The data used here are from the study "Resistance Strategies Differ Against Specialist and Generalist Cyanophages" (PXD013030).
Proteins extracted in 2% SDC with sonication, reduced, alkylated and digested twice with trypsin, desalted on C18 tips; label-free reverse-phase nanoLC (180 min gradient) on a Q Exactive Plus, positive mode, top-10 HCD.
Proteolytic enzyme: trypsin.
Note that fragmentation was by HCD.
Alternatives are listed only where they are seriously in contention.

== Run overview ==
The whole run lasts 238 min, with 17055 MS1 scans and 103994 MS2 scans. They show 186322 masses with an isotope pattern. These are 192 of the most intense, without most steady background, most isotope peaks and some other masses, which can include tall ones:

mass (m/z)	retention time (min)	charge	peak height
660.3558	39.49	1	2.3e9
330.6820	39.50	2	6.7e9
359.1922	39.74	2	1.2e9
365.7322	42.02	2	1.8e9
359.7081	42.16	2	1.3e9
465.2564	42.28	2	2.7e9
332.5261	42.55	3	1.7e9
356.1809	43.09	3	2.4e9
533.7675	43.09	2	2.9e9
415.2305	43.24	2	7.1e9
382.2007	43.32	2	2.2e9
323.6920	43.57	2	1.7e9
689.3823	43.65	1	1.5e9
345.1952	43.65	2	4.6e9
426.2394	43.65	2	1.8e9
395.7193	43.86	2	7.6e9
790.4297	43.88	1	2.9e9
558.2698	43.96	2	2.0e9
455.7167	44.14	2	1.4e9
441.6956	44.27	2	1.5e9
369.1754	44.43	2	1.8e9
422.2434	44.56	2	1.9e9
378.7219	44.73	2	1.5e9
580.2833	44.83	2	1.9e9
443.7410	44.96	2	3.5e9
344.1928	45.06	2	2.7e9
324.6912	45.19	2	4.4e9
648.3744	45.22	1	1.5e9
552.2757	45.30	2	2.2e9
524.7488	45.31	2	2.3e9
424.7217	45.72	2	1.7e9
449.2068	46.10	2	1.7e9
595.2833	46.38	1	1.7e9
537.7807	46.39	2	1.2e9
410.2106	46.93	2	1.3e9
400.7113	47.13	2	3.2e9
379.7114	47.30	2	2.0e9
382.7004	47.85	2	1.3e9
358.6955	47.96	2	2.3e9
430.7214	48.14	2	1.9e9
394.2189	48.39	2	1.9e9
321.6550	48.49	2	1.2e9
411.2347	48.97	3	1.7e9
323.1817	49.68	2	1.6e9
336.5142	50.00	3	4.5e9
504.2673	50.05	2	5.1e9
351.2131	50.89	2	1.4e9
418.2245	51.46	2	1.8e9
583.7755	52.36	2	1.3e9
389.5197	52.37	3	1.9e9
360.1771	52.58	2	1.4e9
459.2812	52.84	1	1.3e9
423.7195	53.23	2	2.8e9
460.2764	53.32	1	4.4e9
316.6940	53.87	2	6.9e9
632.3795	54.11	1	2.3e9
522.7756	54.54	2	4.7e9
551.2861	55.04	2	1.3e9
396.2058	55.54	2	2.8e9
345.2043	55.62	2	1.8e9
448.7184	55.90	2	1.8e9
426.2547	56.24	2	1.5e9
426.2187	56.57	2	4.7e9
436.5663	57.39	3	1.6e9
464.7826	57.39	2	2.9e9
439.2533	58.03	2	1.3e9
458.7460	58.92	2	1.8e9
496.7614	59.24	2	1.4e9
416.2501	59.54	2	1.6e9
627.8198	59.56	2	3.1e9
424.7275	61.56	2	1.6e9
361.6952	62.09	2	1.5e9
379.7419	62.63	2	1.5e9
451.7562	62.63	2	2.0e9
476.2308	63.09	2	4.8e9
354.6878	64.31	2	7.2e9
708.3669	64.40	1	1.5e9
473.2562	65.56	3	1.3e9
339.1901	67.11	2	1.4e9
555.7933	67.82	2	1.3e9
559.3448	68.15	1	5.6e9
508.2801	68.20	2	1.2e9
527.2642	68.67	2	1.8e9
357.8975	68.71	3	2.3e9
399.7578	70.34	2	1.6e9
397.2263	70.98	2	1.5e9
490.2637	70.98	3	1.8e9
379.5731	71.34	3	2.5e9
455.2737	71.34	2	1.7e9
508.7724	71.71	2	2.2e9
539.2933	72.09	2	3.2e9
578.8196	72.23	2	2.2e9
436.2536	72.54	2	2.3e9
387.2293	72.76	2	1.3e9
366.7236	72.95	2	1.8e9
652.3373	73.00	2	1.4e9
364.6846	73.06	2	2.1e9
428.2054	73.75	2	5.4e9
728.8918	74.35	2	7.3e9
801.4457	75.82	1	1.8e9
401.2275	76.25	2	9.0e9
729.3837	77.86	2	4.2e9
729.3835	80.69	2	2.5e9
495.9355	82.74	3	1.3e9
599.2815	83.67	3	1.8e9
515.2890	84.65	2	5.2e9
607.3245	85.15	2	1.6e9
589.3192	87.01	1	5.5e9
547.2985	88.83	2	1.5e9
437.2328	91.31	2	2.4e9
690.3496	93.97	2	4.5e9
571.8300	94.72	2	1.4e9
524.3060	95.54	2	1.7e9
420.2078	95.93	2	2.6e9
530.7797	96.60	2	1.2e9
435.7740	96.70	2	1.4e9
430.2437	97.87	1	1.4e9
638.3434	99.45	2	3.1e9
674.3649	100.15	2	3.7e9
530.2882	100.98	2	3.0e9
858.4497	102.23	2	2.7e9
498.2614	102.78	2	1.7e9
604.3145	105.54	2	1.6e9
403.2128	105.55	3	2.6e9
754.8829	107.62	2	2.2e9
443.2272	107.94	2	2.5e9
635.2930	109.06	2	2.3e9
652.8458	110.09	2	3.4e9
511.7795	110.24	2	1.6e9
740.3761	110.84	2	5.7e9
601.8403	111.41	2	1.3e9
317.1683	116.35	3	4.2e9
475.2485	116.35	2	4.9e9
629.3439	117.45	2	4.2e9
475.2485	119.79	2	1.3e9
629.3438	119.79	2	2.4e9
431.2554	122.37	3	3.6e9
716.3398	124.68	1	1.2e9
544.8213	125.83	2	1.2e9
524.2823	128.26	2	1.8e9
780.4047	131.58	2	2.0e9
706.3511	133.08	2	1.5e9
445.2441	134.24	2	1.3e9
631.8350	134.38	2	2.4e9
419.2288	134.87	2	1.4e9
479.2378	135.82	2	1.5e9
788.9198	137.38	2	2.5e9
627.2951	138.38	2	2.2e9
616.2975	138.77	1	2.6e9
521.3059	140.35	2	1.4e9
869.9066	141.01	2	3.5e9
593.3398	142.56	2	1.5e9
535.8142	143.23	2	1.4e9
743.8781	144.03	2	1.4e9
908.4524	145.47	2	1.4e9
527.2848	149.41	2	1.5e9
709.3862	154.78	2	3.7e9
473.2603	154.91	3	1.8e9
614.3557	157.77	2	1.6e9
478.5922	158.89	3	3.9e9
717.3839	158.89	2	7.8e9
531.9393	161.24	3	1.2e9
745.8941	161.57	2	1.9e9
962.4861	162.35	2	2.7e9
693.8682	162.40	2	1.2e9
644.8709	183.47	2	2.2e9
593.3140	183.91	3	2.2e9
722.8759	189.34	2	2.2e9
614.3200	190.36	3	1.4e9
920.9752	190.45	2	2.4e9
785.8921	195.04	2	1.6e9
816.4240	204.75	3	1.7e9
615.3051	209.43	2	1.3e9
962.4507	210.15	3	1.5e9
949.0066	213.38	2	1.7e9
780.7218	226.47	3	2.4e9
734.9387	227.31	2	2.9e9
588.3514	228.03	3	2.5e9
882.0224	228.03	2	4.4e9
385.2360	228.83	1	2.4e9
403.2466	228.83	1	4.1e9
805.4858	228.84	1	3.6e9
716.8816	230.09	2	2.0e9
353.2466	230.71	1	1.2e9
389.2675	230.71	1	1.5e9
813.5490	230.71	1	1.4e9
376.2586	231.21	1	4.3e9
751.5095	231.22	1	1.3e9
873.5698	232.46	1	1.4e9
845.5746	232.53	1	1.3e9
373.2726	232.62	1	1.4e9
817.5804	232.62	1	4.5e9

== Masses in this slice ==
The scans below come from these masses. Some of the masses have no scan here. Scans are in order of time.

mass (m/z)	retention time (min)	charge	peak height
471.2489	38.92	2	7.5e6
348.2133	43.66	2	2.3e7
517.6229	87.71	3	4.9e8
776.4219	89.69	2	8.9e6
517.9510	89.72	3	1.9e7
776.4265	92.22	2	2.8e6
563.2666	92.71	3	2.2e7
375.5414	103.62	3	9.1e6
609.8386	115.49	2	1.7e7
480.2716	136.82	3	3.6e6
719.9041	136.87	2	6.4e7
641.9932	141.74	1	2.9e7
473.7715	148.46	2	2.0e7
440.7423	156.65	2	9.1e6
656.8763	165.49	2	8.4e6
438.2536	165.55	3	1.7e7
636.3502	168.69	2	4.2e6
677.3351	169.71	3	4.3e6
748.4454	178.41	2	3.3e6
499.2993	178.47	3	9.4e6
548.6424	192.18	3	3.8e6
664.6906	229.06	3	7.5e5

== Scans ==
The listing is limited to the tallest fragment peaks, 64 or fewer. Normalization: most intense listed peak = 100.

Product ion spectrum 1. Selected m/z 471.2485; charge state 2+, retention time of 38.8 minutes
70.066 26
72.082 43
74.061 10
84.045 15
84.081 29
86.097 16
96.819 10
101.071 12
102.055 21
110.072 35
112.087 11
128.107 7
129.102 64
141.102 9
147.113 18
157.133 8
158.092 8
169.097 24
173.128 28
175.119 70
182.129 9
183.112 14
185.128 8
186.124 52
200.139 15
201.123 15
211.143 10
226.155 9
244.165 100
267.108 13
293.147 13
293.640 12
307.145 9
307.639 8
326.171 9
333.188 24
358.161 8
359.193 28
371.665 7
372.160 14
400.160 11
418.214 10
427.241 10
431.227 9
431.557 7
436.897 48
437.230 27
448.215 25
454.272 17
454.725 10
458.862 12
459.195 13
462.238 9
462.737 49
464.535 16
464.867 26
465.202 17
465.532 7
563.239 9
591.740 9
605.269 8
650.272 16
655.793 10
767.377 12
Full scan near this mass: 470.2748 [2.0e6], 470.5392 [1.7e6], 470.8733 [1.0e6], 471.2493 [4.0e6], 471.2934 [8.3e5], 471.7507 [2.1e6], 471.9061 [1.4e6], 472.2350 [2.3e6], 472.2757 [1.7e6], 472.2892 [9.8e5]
Rank 1: none found

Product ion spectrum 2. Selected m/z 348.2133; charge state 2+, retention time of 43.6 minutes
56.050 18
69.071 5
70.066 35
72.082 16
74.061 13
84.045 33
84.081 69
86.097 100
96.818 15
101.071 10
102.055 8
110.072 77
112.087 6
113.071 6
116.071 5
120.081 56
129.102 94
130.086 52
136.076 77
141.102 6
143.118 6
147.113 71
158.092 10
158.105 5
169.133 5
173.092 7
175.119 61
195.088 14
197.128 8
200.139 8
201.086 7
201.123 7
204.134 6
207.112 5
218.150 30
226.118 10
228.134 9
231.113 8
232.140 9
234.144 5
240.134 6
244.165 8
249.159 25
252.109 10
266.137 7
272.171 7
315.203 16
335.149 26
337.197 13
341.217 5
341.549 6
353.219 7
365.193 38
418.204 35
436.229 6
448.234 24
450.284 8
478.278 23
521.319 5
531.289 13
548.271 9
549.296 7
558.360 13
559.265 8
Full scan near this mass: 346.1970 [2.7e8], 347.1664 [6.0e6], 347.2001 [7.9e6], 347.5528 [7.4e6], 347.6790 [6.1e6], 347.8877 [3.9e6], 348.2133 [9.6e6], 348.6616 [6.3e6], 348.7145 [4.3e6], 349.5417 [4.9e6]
Rank 1: HGGILAK
Certainty: almost certain, 99%
Could also be: nothing close
Ions assigned: 84.081 = K-NH3 immonium; 86.097 = L/I immonium; 110.072 = H immonium; 129.102 = y1-H2O; 130.086 = y1-NH3; 147.113 = y1; 195.088 = b2; 200.139 = y2-H2O; 201.123 = y2-NH3; 218.150 = y2; 228.134 = internal GGI; 252.109 = b3; 337.197 = a4; 341.217 = internal GGIL; 365.193 = b4; 450.284 = a5; 478.278 = b5; 558.360 = y6

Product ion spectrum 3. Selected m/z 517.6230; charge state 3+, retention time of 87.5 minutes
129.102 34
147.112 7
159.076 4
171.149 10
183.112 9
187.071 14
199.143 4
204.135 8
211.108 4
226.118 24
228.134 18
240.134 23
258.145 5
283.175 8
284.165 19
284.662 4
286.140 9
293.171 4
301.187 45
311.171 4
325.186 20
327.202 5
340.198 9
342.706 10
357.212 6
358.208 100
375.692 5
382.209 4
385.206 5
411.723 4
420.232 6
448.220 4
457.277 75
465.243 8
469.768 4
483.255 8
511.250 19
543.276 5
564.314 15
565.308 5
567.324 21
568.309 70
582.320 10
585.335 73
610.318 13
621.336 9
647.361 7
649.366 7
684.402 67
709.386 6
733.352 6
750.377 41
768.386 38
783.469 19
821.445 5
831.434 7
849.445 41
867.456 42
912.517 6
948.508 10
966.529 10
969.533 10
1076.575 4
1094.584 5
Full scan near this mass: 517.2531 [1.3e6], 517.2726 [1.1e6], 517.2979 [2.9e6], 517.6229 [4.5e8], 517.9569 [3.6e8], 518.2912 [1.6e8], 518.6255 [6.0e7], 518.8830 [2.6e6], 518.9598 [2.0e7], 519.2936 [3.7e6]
Rank 1: EKPQVGEVVQVGPGK
Certainty: almost certain, 99%
Could also be: nothing close
Ions assigned: 129.102 = y1-H2O; 147.112 = y1; 159.076 = internal GE-CO; 171.149 = internal VV-CO; 187.071 = internal GE; 199.143 = internal VV; 204.135 = y2; 226.118 = internal PQ; 228.134 = internal QV; 240.134 = b2-H2O; 258.145 = b2; 283.175 = y3-H2O; 286.140 = internal VGE; 293.171 = y6++; 301.187 = y3; 311.171 = b6-H2O++; 325.186 = internal PQV; 327.202 = a3; 340.198 = y4-H2O; 342.706 = y7++; 358.208 = y4; 375.692 = b7-H2O++; 382.209 = internal PQVG; 385.206 = internal VGEV; 457.277 = y5; 465.243 = b4-H2O; 483.255 = b4; 511.250 = internal PQVGE; 564.314 = b5-H2O; 568.309 = y6-NH3; 582.320 = b5; 585.335 = y6; 610.318 = internal PQVGEV; 621.336 = b6-H2O; 647.361 = y13++; 684.402 = y7; 750.377 = b7-H2O; 768.386 = b7; 783.469 = y8; 849.445 = b8-H2O; 867.456 = b8; 912.517 = y9; 948.508 = b9-H2O; 966.529 = b9; 969.533 = y10; 1076.575 = b10-H2O; 1094.584 = b10

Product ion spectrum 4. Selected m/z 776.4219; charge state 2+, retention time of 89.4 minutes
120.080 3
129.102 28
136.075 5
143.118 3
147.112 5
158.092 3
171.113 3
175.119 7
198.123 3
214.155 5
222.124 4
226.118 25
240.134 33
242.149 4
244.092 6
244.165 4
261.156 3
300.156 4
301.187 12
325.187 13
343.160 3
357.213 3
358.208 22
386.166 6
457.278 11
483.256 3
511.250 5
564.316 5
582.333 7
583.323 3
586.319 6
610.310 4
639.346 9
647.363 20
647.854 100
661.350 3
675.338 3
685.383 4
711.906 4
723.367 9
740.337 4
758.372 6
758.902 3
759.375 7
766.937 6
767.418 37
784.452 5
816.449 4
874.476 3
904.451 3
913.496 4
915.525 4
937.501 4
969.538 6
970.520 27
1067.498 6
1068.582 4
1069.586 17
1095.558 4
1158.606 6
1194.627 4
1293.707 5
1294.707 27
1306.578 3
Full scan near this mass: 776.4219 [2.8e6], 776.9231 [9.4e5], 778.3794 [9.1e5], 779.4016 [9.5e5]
Compared with scan 3, the neutral mass is about 0.98 Da heavier. Shared peaks include that scan's b4, b5, y1, y3, y4 and y5. Moved by the same mass: that scan's b10 to 1095.558, y6 to 586.319, y7 to 685.383, y8 to 784.452, y9 to 913.496.
Rank 1: EKPQVGEVVQ(deam)VGPGK
Certainty: almost certain, 99%
Could also be: nothing close
Ions assigned: 129.102 = y1-H2O; 147.112 = y1; 198.123 = internal PQ-CO; 226.118 = internal PQ; 240.134 = b2-H2O; 301.187 = y3; 325.187 = internal PQV; 358.208 = y4; 457.278 = y5; 483.256 = b4; 511.250 = internal PQVGE; 564.316 = b5-H2O; 582.333 = b5; 586.319 = y6; 639.346 = b6; 647.854 = y13++; 685.383 = y7; 711.906 = y14++; 767.418 = precursor-H2O++; 784.452 = y8; 913.496 = y9; 970.520 = y10; 1069.586 = y11; 1095.558 = b10; 1194.627 = b11; 1294.707 = y13

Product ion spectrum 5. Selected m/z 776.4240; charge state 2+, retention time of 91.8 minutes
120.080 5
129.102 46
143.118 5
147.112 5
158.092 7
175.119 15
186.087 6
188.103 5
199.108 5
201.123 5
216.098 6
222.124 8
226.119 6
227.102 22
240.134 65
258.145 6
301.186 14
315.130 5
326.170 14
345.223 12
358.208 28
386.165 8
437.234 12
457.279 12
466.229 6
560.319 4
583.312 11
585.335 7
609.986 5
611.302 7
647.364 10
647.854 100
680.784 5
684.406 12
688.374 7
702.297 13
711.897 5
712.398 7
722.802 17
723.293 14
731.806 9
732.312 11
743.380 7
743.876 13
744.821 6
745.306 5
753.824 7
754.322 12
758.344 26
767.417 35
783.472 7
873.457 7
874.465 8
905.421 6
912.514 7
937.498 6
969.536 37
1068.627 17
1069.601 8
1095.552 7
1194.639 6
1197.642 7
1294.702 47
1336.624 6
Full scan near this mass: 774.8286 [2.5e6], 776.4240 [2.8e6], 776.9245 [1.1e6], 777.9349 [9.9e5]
The same precursor as scan 4, but 2 min later. A modification may sit on another residue here, which would move the fragments between the two sites. Shared peaks include scan 4's b11, y1, y3, y4, y5, y13, y13++ and y14++.
Rank 1: EKPQ(deam)VGEVVQVGPGK
Certainty: almost certain, 98%
Could also be: nothing close
Ions assigned: 129.102 = y1-H2O; 147.112 = y1; 199.108 = internal PQ(deam)-CO; 227.102 = internal PQ(deam); 240.134 = b2-H2O; 258.145 = b2; 301.186 = y3; 326.170 = internal PQ(deam)V; 358.208 = y4; 457.279 = y5; 466.229 = b4-H2O; 583.312 = b5; 585.335 = y6; 611.302 = internal PQ(deam)VGEV; 647.854 = y13++; 684.406 = y7; 711.897 = y14++; 712.398 = y14++ isotope; 767.417 = precursor-H2O++; 783.472 = y8; 912.514 = y9; 969.536 = y10; 1194.639 = b11; 1197.642 = y12; 1294.702 = y13

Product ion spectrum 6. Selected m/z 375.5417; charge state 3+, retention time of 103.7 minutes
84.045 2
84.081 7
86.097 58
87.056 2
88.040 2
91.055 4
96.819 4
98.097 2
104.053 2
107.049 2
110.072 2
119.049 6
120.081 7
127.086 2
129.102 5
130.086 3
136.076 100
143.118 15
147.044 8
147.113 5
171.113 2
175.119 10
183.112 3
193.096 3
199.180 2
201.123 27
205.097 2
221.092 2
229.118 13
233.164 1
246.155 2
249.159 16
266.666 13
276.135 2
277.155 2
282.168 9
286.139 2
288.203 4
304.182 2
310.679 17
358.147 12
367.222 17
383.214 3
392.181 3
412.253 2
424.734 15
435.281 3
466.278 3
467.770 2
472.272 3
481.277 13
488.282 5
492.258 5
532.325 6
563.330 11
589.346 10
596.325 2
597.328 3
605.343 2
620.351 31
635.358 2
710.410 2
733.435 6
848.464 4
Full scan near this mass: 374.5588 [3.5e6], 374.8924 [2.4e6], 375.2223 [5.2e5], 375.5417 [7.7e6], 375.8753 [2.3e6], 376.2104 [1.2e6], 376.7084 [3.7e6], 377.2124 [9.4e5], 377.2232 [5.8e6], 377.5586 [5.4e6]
Rank 1: YLDLGPYRK
Certainty: almost certain, 99%
Could also be: nothing close
Ions assigned: 84.081 = K-NH3 immonium; 86.097 = L/I immonium; 88.040 = D immonium; 129.102 = y1-H2O; 130.086 = y1-NH3; 136.076 = Y immonium; 143.118 = internal LG-CO; 147.113 = y1; 171.113 = internal LG; 201.123 = internal LD-CO; 229.118 = internal LD; 249.159 = a2; 277.155 = b2; 282.168 = y4++; 286.139 = internal DLG; 310.679 = y5++; 367.222 = y6++; 392.181 = b3; 424.734 = y7++; 466.278 = y3; 472.272 = y8-H2O++; 481.277 = y8++; 563.330 = y4; 620.351 = y5; 733.435 = y6; 848.464 = y7

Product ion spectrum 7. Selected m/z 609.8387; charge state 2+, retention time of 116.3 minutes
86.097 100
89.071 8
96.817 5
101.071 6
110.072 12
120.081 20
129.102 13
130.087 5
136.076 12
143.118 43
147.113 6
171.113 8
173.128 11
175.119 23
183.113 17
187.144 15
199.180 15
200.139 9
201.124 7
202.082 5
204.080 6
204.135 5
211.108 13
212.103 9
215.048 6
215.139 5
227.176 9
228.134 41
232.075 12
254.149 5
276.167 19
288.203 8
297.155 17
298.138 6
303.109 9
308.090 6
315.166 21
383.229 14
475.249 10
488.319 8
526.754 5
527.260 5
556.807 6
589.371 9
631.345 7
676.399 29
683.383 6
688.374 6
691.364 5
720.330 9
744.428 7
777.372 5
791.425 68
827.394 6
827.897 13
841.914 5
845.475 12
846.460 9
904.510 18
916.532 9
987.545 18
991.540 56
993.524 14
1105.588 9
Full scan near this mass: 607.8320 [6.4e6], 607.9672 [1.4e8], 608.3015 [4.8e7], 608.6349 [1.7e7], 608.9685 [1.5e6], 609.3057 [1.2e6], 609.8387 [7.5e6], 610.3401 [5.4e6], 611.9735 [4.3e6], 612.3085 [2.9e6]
Rank 1: LNSLDSTSIIR
Certainty: almost certain, 99%
Could also be: nothing close
Ions assigned: 86.097 = L/I immonium; 173.128 = internal SL-CO; 175.119 = y1; 183.113 = internal SL-H2O; 199.180 = internal II-CO; 200.139 = a2; 201.124 = internal SL; 202.082 = internal NS; 211.108 = b2-NH3; 227.176 = internal II; 228.134 = b2; 288.203 = y2; 297.155 = b3-H2O; 298.138 = b3-NH3; 315.166 = b3; 488.319 = y4; 589.371 = y5; 676.399 = y6; 791.425 = y7; 904.510 = y8; 991.540 = y9; 1105.588 = y10

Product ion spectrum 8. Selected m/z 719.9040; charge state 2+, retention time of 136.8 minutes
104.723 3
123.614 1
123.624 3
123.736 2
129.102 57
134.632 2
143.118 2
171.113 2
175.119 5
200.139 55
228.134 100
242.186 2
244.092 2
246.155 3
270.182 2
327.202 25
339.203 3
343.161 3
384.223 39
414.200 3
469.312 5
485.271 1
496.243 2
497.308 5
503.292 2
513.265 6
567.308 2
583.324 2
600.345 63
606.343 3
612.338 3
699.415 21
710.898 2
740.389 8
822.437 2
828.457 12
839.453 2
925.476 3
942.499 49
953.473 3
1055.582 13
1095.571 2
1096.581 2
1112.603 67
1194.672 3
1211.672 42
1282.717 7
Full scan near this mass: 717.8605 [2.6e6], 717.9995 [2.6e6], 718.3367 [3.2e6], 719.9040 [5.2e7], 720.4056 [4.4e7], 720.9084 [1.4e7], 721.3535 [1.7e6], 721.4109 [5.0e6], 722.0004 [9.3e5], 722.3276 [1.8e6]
Rank 1: (cam)-VAVGINEVPSGLAR
Certainty: highly likely, 85%
Could also be: nothing close
Ions assigned: 129.102 = a1; 143.118 = internal AV-CO; 171.113 = internal AV; 175.119 = y1; 200.139 = a2; 228.134 = b2; 244.092 = internal NE; 246.155 = y2; 270.182 = internal VGI; 327.202 = b3; 343.161 = internal NEV; 384.223 = b4; 414.200 = internal GINE; 469.312 = a5; 497.308 = b5; 503.292 = y5; 583.324 = y6-NH3; 600.345 = y6; 606.343 = y12++; 699.415 = y7; 710.898 = precursor-H2O++; 740.389 = b7; 822.437 = b8-NH3; 828.457 = y8; 839.453 = b8; 925.476 = y9-NH3; 942.499 = y9; 1055.582 = y10; 1095.571 = y11-NH3; 1096.581 = y11-NH3 isotope; 1112.603 = y11; 1211.672 = y12; 1282.717 = y13

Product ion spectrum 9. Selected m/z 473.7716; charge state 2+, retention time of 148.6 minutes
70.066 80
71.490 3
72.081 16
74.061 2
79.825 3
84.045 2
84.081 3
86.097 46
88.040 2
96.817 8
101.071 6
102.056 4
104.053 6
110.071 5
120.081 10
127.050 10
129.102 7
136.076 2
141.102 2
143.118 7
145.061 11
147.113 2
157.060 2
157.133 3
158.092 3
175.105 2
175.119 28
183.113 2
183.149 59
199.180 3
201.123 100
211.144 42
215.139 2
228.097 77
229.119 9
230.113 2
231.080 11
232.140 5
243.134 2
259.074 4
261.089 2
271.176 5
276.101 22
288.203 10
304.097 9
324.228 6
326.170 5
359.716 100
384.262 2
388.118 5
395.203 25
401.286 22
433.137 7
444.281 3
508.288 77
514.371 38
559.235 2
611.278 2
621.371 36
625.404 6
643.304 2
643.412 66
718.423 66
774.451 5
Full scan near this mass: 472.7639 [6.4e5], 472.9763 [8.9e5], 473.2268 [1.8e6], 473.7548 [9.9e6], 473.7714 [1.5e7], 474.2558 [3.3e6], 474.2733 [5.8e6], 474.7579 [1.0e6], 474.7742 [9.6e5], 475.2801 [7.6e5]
Rank 1: DIPLLYGR
Certainty: more likely than not, 75%
Could also be: DLPLLYGR - less likely, 20%
I/L variants: identical fragment masses.
Ions assigned for the first candidate: 70.066 = P immonium; 86.097 = L/I immonium; 88.040 = a1; 136.076 = Y immonium; 158.092 = y1-NH3; 175.119 = y1; 183.149 = internal IP-CO; 201.123 = a2; 211.144 = internal IP; 229.119 = b2; 232.140 = y2; 324.228 = internal IPL; 326.170 = b3; 359.716 = y6++; 395.203 = y3; 508.288 = y4; 621.371 = y5; 718.423 = y6

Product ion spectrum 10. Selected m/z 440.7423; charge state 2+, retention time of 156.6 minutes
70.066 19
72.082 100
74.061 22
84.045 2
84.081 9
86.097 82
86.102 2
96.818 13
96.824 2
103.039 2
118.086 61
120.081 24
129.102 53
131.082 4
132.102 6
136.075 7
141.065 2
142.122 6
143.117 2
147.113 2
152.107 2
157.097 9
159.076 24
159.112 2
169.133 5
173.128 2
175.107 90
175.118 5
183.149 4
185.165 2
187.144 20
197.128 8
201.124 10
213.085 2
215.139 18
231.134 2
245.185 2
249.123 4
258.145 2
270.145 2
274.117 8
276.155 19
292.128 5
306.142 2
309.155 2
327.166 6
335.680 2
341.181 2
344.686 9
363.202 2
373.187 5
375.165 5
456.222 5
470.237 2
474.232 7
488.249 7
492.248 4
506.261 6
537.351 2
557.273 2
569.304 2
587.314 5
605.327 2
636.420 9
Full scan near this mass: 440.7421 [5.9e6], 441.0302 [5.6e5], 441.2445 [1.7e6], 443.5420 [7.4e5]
Rank 1: no confident match

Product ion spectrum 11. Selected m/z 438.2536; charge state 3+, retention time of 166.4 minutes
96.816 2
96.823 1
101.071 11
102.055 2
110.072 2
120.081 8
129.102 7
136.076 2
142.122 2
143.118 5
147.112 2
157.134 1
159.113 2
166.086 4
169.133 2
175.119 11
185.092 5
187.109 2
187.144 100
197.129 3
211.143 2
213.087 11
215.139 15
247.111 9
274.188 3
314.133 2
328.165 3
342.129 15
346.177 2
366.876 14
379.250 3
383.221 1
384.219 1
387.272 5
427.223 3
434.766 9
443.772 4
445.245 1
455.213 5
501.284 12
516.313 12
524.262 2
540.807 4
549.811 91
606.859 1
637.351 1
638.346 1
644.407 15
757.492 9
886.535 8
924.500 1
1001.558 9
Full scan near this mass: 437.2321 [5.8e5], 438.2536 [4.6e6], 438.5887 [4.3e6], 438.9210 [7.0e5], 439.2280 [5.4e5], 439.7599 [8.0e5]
Rank 1: TLPDELKELVR
Certainty: almost certain, 99%
Could also be: nothing close
Ions assigned: 102.055 = E immonium; 175.119 = y1; 185.092 = internal PD-CO; 187.144 = a2; 197.129 = b2-H2O; 211.143 = internal LP; 213.087 = internal PD; 215.139 = b2; 274.188 = y2; 342.129 = internal PDE; 366.876 = y9+++; 379.250 = y6++; 387.272 = y3; 434.766 = y7-H2O++; 443.772 = y7++; 455.213 = internal LPDE; 501.284 = y8++; 516.313 = y4; 540.807 = y9-H2O++; 549.811 = y9++; 644.407 = y5; 757.492 = y6; 886.535 = y7; 1001.558 = y8

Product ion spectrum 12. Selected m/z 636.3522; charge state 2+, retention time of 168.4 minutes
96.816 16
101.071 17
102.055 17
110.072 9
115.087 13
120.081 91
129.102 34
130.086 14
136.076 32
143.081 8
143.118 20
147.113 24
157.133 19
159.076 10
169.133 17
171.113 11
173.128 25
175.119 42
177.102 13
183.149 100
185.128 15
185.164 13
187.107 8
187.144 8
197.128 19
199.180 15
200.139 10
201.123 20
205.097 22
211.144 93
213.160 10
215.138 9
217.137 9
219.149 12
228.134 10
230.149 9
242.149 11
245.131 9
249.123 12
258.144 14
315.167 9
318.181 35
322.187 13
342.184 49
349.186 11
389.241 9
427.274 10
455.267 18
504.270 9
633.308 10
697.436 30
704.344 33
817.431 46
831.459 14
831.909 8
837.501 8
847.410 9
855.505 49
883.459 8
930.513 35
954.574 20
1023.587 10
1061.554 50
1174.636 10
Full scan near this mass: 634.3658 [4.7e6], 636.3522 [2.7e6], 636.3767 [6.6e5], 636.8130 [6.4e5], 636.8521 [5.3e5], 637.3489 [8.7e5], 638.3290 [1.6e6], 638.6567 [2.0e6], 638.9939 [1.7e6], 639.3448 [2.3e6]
Rank 1: PLMIIAEDIEK
Certainty: almost certain, 99%
Could also be: nothing close
Ions assigned: 102.055 = E immonium; 129.102 = y1-H2O; 130.086 = y1-NH3; 147.113 = y1; 183.149 = a2; 211.144 = b2; 258.144 = y2-H2O; 342.184 = b3; 389.241 = y3; 427.274 = a4; 455.267 = b4; 504.270 = y4; 633.308 = y5; 704.344 = y6; 817.431 = y7; 883.459 = b8; 930.513 = y8; 1061.554 = y9; 1174.636 = y10

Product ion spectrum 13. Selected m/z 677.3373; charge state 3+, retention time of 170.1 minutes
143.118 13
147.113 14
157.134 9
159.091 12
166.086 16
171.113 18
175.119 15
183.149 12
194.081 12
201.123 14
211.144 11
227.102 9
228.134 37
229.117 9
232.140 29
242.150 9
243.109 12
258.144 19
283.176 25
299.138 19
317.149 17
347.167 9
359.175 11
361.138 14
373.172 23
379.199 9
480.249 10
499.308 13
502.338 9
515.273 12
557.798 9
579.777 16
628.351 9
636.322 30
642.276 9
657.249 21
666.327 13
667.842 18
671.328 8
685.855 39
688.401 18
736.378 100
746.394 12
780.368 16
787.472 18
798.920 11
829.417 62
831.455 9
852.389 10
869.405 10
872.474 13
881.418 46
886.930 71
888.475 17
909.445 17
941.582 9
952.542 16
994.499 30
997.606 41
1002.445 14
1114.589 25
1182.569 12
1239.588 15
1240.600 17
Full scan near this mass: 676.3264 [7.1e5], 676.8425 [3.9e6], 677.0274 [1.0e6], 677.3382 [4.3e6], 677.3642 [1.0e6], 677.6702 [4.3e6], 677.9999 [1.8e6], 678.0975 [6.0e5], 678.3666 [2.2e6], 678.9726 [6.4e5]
Rank 1: SGLDWTVIRPGGLSEDDGR
Certainty: almost certain, 99%
Could also be: nothing close
Ions assigned: 159.091 = W immonium; 175.119 = y1; 228.134 = internal GGL; 232.140 = y2; 258.144 = b3; 347.167 = y3; 373.172 = b4; 579.777 = y11++; 636.322 = y12++; 671.328 = precursor-H2O+++; 685.855 = y13++; 736.378 = y14++; 829.417 = y15++; 886.930 = y16++; 1002.445 = y10

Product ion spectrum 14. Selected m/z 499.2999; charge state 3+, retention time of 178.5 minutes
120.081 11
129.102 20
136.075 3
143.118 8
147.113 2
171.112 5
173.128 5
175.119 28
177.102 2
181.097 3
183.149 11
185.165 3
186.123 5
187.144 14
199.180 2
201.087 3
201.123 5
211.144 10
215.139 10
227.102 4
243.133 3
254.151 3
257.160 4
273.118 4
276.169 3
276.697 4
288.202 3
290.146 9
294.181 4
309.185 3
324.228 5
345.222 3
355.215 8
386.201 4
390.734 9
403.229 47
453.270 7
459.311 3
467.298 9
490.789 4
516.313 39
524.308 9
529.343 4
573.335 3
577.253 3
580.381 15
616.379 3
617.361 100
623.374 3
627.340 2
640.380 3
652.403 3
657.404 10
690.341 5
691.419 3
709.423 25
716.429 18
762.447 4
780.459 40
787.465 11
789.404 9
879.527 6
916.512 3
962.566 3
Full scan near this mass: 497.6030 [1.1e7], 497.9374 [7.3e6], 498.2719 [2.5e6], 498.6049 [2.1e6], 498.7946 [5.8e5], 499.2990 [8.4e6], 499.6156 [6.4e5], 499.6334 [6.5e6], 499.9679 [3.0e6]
Rank 1: AGKPLLEAVTLIDR
Certainty: almost certain, 99%
Could also be: nothing close
Ions assigned: 120.081 = b3-H2O++; 143.118 = internal AV-CO; 171.112 = internal AV; 173.128 = internal VT-CO; 175.119 = y1; 183.149 = internal PL-CO; 186.123 = internal GK; 187.144 = internal TL-CO; 201.087 = internal EA; 201.123 = internal VT; 211.144 = internal PL; 215.139 = internal TL; 243.133 = internal LE; 257.160 = b3; 273.118 = y2-NH3; 290.146 = y2; 309.185 = y5++; 324.228 = internal PLL; 355.215 = b7++; 386.201 = y3-NH3; 390.734 = b8++; 403.229 = y3; 453.270 = internal PLLE; 467.298 = b5; 490.789 = b10++; 516.313 = y4; 524.308 = internal PLLEA; 580.381 = b6; 617.361 = y5; 623.374 = internal PLLEAV; 691.419 = b7-H2O; 709.423 = b7; 716.429 = y6; 762.447 = b8-H2O; 780.459 = b8; 787.465 = y7; 879.527 = b9; 916.512 = y8; 962.566 = b10-H2O

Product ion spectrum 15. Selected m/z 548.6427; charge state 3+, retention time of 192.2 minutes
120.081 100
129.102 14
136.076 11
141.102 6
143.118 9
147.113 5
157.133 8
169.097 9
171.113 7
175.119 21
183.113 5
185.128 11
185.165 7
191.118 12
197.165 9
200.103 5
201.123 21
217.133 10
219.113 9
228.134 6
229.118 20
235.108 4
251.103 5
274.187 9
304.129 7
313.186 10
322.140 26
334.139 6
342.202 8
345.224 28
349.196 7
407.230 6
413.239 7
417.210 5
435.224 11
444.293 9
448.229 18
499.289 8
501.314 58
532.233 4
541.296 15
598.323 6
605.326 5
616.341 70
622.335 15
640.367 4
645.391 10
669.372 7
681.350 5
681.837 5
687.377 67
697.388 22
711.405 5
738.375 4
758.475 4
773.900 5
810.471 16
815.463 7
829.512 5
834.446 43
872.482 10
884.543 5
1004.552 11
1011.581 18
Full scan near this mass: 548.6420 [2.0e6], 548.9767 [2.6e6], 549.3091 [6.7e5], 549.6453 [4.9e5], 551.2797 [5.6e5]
Rank 1: VELAQVGLFADGVAVR
Certainty: almost certain, 99%
Could also be: nothing close
Ions assigned: 120.081 = F immonium; 143.118 = internal GL-CO; 157.133 = internal LA-CO; 171.113 = internal GL; 175.119 = y1; 185.128 = internal LA; 191.118 = internal FA-CO; 200.103 = internal AQ; 201.123 = a2; 219.113 = internal FA; 228.134 = internal QV; 229.118 = b2; 274.187 = y2; 313.186 = internal LAQ; 334.139 = internal FAD; 342.202 = b3; 345.224 = y3; 413.239 = b4; 444.293 = y4; 501.314 = y5; 541.296 = b5; 616.341 = y6; 640.367 = b6; 669.372 = y7-H2O; 687.377 = y7; 697.388 = b7; 810.471 = b8; 834.446 = y8; 1004.552 = y10

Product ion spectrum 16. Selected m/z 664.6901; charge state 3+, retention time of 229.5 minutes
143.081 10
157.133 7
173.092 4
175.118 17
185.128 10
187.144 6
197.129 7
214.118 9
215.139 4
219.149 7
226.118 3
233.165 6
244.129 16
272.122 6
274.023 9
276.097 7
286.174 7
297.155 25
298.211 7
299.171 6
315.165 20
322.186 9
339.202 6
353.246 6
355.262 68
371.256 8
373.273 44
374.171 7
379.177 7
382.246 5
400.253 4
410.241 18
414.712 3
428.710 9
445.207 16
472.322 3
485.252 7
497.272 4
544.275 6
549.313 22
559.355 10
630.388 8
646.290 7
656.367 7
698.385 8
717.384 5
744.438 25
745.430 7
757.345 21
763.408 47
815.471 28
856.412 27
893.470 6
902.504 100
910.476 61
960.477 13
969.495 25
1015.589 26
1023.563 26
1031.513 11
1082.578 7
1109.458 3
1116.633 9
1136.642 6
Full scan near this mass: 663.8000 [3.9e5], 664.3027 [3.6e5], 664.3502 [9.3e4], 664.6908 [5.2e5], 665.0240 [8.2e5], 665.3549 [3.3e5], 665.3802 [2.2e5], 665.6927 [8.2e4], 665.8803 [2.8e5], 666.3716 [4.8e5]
Rank 1: (cam)-DVNKQDVLLFVDNIFR
Certainty: less likely, 35%
Could also be: D(cam)VNKQDVLLFVDNIFR - less likely, 25%
Too few site-determining ions to place the modification firmly.
Ions assigned for the first candidate: 175.118 = y1; 244.129 = a2; 272.122 = b2; 322.186 = y2; 379.177 = b6++; 428.710 = b7++; 485.252 = b8++; 549.313 = y4; 757.345 = b6; 763.408 = y6; 856.412 = b7; 910.476 = y7; 969.495 = b8; 1023.563 = y8; 1082.578 = b9; 1136.642 = y9

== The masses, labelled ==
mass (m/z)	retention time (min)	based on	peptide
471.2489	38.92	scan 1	unknown
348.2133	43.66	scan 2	HGGILAK
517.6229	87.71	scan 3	EKPQVGEVVQVGPGK
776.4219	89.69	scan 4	EKPQVGEVVQ(deam)VGPGK
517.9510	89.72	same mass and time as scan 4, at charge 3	EKPQVGEVVQ(deam)VGPGK
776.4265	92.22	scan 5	EKPQ(deam)VGEVVQVGPGK
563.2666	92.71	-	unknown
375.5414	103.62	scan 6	YLDLGPYRK
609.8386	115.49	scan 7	LNSLDSTSIIR
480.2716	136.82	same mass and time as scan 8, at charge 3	(cam)-VAVGINEVPSGLAR
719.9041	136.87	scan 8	(cam)-VAVGINEVPSGLAR
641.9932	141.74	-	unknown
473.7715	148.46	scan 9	DIPLLYGR (I or L uncertain)
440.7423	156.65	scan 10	unknown
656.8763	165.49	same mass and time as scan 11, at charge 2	TLPDELKELVR
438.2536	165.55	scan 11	TLPDELKELVR
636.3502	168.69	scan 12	PLMIIAEDIEK
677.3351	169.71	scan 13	SGLDWTVIRPGGLSEDDGR
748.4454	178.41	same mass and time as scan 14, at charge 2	AGKPLLEAVTLIDR
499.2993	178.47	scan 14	AGKPLLEAVTLIDR
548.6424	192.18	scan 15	VELAQVGLFADGVAVR
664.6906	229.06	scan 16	(cam)-DVNKQDVLLFVDNIFR (only a guess)